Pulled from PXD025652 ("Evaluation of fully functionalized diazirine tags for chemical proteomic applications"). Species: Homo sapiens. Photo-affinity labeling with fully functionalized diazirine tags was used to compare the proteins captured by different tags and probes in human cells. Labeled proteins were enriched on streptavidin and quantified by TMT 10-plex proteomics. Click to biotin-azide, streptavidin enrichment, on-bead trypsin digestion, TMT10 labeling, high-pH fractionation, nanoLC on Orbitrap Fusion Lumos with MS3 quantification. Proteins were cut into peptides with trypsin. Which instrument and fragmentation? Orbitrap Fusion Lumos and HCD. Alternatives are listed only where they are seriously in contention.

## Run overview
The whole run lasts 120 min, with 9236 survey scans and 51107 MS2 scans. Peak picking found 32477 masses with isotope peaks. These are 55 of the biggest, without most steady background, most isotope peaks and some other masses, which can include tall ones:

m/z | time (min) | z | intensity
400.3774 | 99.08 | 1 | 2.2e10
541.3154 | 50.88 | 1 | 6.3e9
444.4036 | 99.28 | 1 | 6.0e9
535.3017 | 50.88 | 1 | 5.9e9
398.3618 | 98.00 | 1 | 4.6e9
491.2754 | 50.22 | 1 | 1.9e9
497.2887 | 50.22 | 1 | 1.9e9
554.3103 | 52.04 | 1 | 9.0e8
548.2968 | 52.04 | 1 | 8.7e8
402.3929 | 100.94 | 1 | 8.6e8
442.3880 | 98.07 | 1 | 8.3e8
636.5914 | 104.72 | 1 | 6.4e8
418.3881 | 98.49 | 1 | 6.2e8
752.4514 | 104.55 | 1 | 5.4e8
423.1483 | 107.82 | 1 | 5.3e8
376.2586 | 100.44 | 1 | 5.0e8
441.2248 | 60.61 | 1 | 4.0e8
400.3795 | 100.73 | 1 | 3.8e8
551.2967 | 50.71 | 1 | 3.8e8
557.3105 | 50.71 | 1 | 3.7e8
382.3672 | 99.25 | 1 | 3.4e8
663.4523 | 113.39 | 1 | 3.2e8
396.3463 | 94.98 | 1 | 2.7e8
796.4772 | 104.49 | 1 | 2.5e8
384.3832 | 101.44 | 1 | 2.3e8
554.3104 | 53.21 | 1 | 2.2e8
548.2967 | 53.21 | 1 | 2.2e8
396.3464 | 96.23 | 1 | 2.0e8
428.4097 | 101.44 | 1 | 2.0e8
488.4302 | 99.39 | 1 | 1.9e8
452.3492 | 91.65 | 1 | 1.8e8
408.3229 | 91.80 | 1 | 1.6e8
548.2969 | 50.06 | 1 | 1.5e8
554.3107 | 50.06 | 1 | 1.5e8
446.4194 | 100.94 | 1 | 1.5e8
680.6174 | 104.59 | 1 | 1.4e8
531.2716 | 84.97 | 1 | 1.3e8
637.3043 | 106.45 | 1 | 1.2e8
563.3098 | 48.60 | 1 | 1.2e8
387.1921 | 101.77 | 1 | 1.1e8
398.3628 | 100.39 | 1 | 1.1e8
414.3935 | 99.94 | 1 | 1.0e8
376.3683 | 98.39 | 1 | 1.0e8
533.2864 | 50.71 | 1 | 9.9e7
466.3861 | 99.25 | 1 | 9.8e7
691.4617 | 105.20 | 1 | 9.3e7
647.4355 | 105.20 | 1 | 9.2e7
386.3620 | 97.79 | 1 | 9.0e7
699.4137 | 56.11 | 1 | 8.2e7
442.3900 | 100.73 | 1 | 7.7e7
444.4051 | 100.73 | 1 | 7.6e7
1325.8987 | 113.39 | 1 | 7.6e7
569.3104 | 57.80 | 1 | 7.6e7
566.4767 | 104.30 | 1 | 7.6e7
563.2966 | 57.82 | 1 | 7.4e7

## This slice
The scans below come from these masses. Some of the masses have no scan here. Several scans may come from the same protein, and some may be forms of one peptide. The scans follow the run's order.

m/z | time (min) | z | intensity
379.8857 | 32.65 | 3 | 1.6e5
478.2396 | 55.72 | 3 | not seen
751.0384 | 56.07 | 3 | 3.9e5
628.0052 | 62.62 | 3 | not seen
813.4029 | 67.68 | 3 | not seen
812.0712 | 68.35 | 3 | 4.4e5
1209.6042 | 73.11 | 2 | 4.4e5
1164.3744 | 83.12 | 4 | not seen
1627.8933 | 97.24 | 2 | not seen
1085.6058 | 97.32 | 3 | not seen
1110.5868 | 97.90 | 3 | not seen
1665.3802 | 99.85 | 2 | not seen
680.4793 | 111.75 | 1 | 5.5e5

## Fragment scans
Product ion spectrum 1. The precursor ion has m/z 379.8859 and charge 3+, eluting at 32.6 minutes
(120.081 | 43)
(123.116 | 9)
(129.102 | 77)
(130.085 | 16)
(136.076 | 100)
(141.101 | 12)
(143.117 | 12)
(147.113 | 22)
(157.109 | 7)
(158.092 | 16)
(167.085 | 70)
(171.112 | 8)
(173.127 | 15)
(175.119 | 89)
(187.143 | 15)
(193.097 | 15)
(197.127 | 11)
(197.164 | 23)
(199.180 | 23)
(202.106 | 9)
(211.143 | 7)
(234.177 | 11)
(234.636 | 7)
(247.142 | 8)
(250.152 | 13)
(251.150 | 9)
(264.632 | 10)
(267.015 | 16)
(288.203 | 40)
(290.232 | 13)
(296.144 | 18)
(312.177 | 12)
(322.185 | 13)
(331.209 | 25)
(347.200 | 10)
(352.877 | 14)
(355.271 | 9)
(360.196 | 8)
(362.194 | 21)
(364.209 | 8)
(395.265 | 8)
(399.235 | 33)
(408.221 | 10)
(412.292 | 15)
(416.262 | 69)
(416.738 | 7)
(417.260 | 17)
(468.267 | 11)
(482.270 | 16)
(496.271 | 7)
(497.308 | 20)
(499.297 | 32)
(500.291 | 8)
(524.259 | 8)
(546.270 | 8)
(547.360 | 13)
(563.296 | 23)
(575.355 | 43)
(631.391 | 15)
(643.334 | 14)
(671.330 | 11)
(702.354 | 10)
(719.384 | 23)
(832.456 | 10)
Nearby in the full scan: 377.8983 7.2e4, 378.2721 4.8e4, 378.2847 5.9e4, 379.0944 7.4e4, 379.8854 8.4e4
Proposed peptides:
1) KILGYM(ox)QLR (prob. 99%)
Peak assignments: 136.08 Imm-Y | 157.11 y1-H2O | 158.09 y1-NH3 | 175.12 y1 | 288.20 y2 | 355.27 b3 | 395.27 b4-NH3 | 399.24 y3-NH3 | 412.29 b4 | 416.26 y3 | 482.27 b8++ | 499.30 y4-CH4SO | 546.27 y4-NH3 | 547.36 a5 | 563.30 y4 | 575.36 b5 | 719.38 y6-CH4SO
Likely co-fragmented peptide: YRGFFHGVR (3+), giving 331.21 y3 | 468.27 y4 | 524.26 b4 | 671.33 b5

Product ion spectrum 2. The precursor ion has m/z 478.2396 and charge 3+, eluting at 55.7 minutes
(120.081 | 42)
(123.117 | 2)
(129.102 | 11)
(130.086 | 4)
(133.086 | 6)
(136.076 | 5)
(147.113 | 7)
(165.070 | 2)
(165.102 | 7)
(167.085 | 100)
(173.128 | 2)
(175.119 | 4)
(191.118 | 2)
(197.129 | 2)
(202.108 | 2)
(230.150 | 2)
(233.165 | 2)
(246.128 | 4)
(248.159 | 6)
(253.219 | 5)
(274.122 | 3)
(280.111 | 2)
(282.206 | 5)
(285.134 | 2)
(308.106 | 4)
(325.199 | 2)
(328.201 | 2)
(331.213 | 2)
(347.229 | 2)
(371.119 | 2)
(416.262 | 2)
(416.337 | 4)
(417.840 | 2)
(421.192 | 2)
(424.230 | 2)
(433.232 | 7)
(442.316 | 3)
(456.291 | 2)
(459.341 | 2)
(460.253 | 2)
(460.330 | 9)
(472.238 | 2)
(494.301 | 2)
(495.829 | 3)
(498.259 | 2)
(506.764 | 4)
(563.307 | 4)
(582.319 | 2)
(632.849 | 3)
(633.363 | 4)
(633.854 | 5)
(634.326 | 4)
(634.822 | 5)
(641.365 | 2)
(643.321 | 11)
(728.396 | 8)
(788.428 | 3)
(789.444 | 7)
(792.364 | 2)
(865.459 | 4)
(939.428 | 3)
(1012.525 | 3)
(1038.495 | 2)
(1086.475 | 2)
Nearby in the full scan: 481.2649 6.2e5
Proposed peptides:
1) FC(cam)LFHSFFVTK (prob. 99%)
Peak assignments: 120.08 Imm-F | 129.10 y1-H2O | 130.09 y1-NH3 | 147.11 y1 | 230.15 y2-H2O | 248.16 y2 | 280.11 a2 | 308.11 b2 | 347.23 y3 | 421.19 b3 | 424.23 y7-H2O++ | 433.23 y7++ | 472.24 precursor-H2O+++ | 494.30 y4 | 498.26 y8-NH3++ | 506.76 y8++ | 563.31 y9++ | 634.33 y10-H2O++ | 634.82 y10-NH3++ | 641.37 y5 | 643.32 y10++ | 728.40 y6 | 865.46 y7 | 939.43 b7 | 1012.53 y8 | 1086.48 b8

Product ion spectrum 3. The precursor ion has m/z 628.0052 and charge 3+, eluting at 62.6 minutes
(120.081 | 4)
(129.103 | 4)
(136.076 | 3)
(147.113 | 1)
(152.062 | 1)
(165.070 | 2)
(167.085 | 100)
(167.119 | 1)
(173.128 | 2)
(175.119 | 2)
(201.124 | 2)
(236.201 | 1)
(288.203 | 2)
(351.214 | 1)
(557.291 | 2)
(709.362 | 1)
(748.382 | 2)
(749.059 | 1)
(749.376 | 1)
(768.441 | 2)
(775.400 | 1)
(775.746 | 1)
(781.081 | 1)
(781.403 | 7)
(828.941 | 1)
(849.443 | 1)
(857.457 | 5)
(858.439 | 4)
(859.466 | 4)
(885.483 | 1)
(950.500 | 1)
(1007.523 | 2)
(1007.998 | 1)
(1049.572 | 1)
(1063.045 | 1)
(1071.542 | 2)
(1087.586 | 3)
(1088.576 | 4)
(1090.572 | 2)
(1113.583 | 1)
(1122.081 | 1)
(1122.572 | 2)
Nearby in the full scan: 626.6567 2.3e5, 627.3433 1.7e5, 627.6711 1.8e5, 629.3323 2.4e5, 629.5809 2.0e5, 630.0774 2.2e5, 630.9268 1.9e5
Proposed peptides: no peptide assigned

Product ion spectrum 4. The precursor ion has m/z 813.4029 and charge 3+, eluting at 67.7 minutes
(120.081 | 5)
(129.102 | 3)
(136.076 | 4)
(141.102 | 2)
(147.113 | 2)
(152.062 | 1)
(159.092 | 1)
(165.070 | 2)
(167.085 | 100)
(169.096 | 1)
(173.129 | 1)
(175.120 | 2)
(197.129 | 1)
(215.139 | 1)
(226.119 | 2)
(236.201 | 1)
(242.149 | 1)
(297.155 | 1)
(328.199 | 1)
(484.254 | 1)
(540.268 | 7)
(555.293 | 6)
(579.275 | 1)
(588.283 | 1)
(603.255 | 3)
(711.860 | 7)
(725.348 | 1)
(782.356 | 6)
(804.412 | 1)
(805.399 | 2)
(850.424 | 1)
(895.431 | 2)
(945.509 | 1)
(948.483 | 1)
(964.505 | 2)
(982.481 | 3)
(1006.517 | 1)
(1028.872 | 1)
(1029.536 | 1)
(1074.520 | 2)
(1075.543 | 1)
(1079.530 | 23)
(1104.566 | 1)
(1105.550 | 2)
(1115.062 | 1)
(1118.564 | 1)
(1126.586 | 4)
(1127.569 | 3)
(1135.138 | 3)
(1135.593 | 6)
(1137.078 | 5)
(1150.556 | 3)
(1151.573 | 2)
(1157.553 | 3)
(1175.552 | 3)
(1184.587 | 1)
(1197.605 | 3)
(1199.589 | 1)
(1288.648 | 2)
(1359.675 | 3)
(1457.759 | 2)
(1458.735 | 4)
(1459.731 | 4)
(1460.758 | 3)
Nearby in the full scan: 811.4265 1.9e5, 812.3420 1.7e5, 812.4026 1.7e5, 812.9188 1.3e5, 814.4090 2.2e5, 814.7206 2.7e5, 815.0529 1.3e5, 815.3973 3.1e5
Proposed peptides:
1) APPW(kyn)VPAM(ox)GFTLAPSLGC(cam)FVGSR (prob. 85%)
Peak assignments: 120.08 Imm-F | 141.10 a2 | 159.09 Imm-W | 169.10 b2 | 175.12 y1 | 484.25 int(PPW(kyn)V) | 540.27 y10++ | 555.29 b5 | 725.35 y6 | 782.36 y7 | 895.43 y8 | 982.48 y9 | 1074.52 b10 | 1079.53 y10 | 1150.56 y11 | 1157.55 b11-H2O | 1175.55 b11 | 1288.65 b12 | 1359.68 b13

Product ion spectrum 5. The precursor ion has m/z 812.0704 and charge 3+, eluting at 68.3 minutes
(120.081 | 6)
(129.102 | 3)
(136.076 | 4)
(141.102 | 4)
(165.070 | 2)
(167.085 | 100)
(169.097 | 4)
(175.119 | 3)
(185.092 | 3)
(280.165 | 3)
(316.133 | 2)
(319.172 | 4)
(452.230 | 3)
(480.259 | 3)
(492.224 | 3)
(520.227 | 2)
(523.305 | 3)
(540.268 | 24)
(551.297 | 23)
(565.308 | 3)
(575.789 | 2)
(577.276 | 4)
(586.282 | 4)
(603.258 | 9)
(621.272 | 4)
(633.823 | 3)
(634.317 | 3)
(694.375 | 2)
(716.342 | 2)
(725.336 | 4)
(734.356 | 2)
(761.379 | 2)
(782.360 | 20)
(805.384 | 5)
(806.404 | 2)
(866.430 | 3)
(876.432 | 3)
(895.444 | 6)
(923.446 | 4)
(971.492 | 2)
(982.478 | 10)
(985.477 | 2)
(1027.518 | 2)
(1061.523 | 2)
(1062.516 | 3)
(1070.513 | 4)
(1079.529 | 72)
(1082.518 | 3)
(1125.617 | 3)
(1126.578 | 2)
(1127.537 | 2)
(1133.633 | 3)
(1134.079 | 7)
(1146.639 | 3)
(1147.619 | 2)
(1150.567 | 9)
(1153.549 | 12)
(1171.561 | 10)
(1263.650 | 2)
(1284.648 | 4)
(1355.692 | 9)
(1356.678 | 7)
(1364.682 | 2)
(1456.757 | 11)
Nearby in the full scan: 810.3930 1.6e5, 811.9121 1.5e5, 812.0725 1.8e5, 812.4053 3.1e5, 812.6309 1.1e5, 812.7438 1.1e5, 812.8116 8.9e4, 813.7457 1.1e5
Compared with scan 4, the neutral mass is about 4.00 Da lighter. Shared peaks include that scan's y1, y6, y7, y8, y9, y10, y10++ and y11. Moved by the same mass: that scan's b5 to 551.30, b10 to 1070.51, b11 to 1171.56, b12 to 1284.65, b13 to 1355.69.
Proposed peptides:
1) APPWVPAM(ox)GFTLAPSLGC(cam)FVGSR (prob. 99%)
Peak assignments: 120.08 Imm-F | 141.10 a2 | 169.10 b2 | 175.12 y1 | 185.09 int(PS) | 316.13 int(PAM(ox)) | 319.17 y3 | 452.23 b4 | 480.26 int(PPWV) | 523.31 a5 | 540.27 y10++ | 551.30 b5 | 565.31 y5 | 575.79 y11++ | 621.27 int(PAM(ox)GFT) | 725.34 y6 | 782.36 y7 | 806.40 precursor-NH3+++ | 866.43 b8 | 895.44 y8 | 923.45 b9 | 982.48 y9 | 1061.52 y10-H2O | 1062.52 y10-NH3 | 1070.51 b10 | 1079.53 y10 | 1150.57 y11 | 1153.55 b11-H2O | 1171.56 b11 | 1263.65 y12 | 1284.65 b12 | 1355.69 b13

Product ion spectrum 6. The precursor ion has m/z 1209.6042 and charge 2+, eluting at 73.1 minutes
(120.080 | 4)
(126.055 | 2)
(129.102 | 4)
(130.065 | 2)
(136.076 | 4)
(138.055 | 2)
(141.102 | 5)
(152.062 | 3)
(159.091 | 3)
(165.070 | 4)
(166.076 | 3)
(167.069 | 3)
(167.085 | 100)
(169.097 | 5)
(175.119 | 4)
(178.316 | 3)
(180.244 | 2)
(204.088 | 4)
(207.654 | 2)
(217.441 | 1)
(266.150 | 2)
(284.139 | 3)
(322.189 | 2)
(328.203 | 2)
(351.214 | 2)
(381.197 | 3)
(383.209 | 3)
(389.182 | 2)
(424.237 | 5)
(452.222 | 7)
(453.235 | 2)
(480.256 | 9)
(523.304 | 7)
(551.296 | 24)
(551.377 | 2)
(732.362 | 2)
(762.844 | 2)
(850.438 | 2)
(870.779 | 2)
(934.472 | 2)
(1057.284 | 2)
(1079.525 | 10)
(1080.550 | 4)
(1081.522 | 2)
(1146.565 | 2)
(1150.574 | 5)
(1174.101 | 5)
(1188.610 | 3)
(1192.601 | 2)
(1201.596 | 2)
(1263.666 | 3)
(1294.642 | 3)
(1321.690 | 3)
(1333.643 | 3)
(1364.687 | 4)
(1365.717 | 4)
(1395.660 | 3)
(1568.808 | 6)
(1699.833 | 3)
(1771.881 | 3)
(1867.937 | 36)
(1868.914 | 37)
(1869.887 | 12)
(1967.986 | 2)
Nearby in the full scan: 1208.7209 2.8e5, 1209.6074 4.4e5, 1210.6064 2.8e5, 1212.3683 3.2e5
Compared with scan 5, the neutral mass is about 16.00 Da lighter. Recurring here: scan 5's b2, b4, b5, y1, y10, y11 and y12. Shifted by that mass: scan 5's b8 to 850.44.
Proposed peptides:
1) APPWVPAMGFTLAPSLGC(cam)FVGSR (prob. 99%)
Peak assignments: 120.08 Imm-F | 141.10 a2 | 159.09 Imm-W | 169.10 b2 | 175.12 y1 | 266.15 b3 | 383.21 int(PWV) | 424.24 a4 | 452.22 b4 | 523.30 a5 | 551.30 b5 | 850.44 b8 | 934.47 y18++ | 1079.53 y10 | 1150.57 y11 | 1174.10 y22++ | 1263.67 y12 | 1321.69 b13-H2O | 1364.69 y13 | 1568.81 y15 | 1699.83 y16 | 1867.94 y18

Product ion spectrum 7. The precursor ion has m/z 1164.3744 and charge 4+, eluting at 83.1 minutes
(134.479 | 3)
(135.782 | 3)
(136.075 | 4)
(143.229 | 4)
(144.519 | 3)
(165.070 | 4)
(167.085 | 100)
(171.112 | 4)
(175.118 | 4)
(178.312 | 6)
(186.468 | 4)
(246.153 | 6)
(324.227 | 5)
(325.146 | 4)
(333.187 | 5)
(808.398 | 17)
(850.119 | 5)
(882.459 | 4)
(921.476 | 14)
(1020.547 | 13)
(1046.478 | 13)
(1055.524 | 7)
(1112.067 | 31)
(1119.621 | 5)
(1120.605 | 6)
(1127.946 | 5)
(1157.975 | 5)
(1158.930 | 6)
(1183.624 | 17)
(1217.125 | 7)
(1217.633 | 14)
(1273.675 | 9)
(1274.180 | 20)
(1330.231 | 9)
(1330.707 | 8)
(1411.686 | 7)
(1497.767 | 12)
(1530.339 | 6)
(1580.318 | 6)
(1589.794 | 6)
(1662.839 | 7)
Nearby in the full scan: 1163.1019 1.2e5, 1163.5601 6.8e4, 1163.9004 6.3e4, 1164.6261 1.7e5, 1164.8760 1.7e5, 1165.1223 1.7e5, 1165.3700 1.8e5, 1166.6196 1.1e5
Proposed peptides:
1) YRGQYNTYPIKLFYTSNIPIILQSALVSNLYVISQM(ox)LSAR (prob. 90%)
Peak assignments: 136.08 Imm-Y | 175.12 y1 | 246.15 y2 | 324.23 int(IPI) | 333.19 y3 | 808.40 y7 | 882.46 y16-NH3++ | 921.48 y8 | 1020.55 y9 | 1046.48 b8 | 1055.52 b17++ | 1112.07 b18++ | 1119.62 y10-CH4SO | 1157.98 b30+++ | 1183.62 y10 | 1217.13 b20++ | 1217.63 b20++ iso1 | 1273.68 b21++ | 1274.18 b21++ iso1 | 1330.23 b22++ | 1497.77 b12

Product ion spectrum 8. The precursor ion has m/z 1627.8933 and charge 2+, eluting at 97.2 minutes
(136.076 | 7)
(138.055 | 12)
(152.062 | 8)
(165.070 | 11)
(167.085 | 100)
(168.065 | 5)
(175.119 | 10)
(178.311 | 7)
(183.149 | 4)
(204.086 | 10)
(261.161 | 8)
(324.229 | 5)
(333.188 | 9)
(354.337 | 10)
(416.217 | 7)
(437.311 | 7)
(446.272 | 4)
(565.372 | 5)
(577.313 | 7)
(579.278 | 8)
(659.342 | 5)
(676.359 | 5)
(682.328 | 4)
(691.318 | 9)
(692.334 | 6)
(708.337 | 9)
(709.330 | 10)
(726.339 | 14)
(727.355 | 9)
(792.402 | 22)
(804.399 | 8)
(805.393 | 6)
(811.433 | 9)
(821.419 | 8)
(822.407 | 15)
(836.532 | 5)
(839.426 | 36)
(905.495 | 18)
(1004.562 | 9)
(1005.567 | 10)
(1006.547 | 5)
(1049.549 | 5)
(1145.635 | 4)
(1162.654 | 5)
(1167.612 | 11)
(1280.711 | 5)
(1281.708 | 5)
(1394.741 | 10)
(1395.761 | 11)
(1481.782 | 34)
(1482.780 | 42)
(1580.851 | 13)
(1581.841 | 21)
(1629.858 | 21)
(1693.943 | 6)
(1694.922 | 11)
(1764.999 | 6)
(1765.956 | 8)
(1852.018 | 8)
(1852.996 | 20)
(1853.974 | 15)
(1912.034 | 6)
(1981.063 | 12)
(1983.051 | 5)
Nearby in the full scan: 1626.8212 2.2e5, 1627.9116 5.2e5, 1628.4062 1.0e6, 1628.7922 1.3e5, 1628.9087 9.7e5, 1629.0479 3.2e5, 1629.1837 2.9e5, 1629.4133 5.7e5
Proposed peptides:
1) LFYTSNIPIILQSALVSNLYVISQMLSAR (prob. 99%)
Peak assignments: 136.08 Imm-Y | 175.12 y1 | 261.16 b2 | 324.23 int(IPI) | 333.19 y3 | 416.22 int(TSNI) | 437.31 int(IPII) | 446.27 y4 | 565.37 int(PIILQ) | 577.31 y5 | 708.34 b6-H2O | 709.33 b6-NH3 | 726.34 b6 | 792.40 y7 | 811.43 a7 | 821.42 b7-H2O | 822.41 b7-NH3 | 839.43 b7 | 905.50 y8 | 1004.56 y9 | 1005.57 y9 iso1 | 1049.55 b9 | 1145.64 b10-NH3 | 1162.65 b10 | 1167.61 y10 | 1280.71 y11 | 1281.71 y11 iso1 | 1394.74 y12 | 1481.78 y13 | 1482.78 y13 iso1 | 1580.85 y14 | 1693.94 y15 | 1765.00 y16 | 1852.02 y17

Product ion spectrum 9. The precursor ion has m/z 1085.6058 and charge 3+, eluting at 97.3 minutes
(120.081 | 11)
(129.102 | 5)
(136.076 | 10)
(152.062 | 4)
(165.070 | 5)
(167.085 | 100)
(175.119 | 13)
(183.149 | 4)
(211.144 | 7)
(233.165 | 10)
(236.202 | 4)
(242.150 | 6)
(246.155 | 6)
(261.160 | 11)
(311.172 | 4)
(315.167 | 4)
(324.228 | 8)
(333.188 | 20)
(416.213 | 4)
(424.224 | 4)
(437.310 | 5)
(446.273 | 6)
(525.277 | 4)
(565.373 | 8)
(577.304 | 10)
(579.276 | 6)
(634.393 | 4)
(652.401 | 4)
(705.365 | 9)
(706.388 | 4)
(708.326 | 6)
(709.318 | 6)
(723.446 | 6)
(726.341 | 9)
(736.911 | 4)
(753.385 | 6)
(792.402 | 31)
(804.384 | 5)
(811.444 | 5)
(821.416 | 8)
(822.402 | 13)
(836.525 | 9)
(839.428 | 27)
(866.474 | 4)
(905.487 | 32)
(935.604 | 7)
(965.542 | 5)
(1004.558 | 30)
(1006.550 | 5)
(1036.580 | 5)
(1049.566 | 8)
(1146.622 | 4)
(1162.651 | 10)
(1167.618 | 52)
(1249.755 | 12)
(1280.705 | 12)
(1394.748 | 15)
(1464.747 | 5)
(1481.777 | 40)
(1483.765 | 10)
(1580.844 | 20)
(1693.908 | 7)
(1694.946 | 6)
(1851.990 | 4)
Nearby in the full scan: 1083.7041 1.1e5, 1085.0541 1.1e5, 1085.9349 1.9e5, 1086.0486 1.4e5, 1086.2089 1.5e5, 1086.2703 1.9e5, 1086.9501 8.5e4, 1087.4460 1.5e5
Same neutral mass as scan 8, in a different charge state and at about the same time. The peaks in common include scan 8's y8, y9, y10, y11, y12, y13, y14 and y17.
Proposed peptides:
1) LFYTSNIPIILQSALVSNLYVISQMLSAR (prob. 90%)
Peak assignments: 120.08 Imm-F | 136.08 Imm-Y | 175.12 y1 | 183.15 int(IP-CO) | 211.14 int(IP) | 233.17 a2 | 242.15 int(LQ) | 246.16 y2 | 261.16 b2 | 315.17 int(SNI) | 324.23 int(IPI) | 333.19 y3 | 416.21 int(TSNI) | 424.22 b3 | 437.31 int(IPII) | 446.27 y4 | 565.37 int(PIILQ) | 652.40 int(PIILQS) | 705.37 y6 | 708.33 b6-H2O | 709.32 b6-NH3 | 726.34 b6 | 792.40 y7 | 821.42 b7-H2O | 822.40 b7-NH3 | 839.43 b7 | 905.49 y8 | 1004.56 y9 | 1049.57 b9 | 1162.65 b10 | 1167.62 y10 | 1280.71 y11 | 1394.75 y12 | 1464.75 y13-NH3 | 1481.78 y13 | 1580.84 y14 | 1851.99 y17
Likely co-fragmented peptide: MTQIM(ox)FEAFNTPAM(ox)YVAIQAVLSLYASGR (3+), giving 753.39 y7 | 866.47 y8 | 965.54 y9 | 1036.58 y10

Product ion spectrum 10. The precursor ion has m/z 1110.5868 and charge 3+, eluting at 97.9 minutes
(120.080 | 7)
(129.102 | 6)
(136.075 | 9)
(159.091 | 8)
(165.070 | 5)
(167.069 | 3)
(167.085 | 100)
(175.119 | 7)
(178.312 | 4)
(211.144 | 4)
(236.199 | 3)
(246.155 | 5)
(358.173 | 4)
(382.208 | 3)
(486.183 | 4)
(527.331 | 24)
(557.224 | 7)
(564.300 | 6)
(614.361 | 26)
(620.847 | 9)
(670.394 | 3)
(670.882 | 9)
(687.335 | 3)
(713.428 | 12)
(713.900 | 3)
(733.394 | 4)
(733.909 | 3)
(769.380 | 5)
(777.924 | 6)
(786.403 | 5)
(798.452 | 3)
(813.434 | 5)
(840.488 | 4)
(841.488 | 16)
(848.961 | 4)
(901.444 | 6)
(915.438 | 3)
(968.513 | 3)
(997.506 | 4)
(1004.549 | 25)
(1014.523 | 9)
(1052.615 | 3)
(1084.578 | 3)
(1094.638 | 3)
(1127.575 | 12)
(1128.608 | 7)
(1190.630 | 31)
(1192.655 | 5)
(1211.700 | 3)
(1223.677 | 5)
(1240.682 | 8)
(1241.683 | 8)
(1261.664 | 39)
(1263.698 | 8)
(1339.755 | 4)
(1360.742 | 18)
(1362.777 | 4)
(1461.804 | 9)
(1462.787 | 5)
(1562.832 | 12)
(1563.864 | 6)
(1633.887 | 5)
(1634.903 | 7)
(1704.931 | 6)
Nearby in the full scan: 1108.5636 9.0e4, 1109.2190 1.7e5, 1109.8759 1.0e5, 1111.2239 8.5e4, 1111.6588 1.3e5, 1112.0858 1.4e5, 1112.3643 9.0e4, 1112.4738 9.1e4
Proposed peptides:
1) QMGWALVDLLLVSGAAAATTVAWYQVSPLAAR (prob. 90%)
Peak assignments: 136.08 Imm-Y | 159.09 Imm-W | 175.12 y1 | 211.14 int(PL) | 246.16 y2 | 486.18 b4-NH3 | 527.33 y5 | 557.22 b5-NH3 | 614.36 y6 | 687.34 b6 | 713.43 y7 | 769.38 b7-NH3 | 786.40 b7 | 841.49 y8 | 1004.55 y9 | 1014.52 b9 | 1127.58 b10 | 1190.63 y10 | 1240.68 b11 | 1241.68 b11 iso1 | 1261.66 y11 | 1263.70 y25-H2O++ | 1339.76 b12 | 1360.74 y12 | 1461.80 y13 | 1562.83 y14 | 1633.89 y15 | 1634.90 y15 iso1 | 1704.93 y16

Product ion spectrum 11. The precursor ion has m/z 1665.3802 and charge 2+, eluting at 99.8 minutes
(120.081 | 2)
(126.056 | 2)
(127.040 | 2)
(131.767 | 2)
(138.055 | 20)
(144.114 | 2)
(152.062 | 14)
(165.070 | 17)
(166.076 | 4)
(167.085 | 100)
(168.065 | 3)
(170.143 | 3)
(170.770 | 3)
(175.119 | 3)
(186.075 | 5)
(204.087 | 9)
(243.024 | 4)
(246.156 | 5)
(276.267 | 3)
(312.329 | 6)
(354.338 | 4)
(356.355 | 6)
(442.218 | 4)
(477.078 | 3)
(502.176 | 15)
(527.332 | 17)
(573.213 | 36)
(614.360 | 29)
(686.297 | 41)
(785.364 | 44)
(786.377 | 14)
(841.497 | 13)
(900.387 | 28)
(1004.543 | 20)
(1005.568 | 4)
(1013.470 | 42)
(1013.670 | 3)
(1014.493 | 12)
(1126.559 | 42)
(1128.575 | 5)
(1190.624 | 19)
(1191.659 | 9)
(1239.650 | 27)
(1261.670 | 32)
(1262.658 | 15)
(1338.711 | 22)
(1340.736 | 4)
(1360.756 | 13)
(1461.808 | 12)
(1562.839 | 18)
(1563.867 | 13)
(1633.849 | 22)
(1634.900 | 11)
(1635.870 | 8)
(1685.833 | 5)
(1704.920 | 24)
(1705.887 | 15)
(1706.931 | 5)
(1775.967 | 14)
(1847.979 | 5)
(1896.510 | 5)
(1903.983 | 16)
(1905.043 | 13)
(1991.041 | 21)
The same neutral mass as scan 10, in a different charge state, but 2 min later. Shared peaks include scan 10's y8, y9, y10, y11, y12, y13, y14 and y16.
Proposed peptides:
1) QMGWALVDLLLVSGAAAATTVAWYQVSPLAAR (prob. 98%)
Peak assignments: 175.12 y1 | 246.16 y2 | 527.33 y5 | 614.36 y6 | 841.50 y8 | 1004.54 y9 | 1014.49 b9 | 1190.62 y10 | 1261.67 y11 | 1360.76 y12 | 1461.81 y13 | 1562.84 y14 | 1633.85 y15 | 1704.92 y16 | 1775.97 y17 | 1903.98 y19 | 1991.04 y20

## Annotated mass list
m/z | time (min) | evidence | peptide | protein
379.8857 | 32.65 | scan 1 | KILGYM(ox)QLR | MT-ND1
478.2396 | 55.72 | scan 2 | FC(cam)LFHSFFVTK | MYBBP1A
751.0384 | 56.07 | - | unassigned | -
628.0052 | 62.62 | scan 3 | unassigned | -
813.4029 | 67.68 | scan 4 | APPW(kyn)VPAM(ox)GFTLAPSLGC(cam)FVGSR | TSPO
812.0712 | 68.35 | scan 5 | APPWVPAM(ox)GFTLAPSLGC(cam)FVGSR | TSPO
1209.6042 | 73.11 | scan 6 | APPWVPAMGFTLAPSLGC(cam)FVGSR | TSPO
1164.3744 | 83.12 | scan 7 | YRGQYNTYPIKLFYTSNIPIILQSALVSNLYVISQM(ox)LSAR | SEC61A1
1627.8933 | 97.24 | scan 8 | LFYTSNIPIILQSALVSNLYVISQMLSAR | SEC61A1
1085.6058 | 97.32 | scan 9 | LFYTSNIPIILQSALVSNLYVISQMLSAR | SEC61A1
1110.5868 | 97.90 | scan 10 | QMGWALVDLLLVSGAAAATTVAWYQVSPLAAR | TSPO
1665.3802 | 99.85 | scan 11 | QMGWALVDLLLVSGAAAATTVAWYQVSPLAAR | TSPO
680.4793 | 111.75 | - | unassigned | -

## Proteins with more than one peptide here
- Scans 4, 5, 6, 10 and 11: 2 peptides of Translocator protein (TSPO, P30536). These scans cover residues 2-24 and 104-135 of its 169 residues.
- Scans 7, 8 and 9: 2 peptides of Protein transport protein Sec61 subunit alpha isoform 1 (SEC61A1, P61619). These scans cover residues 272-311 of its 476 residues.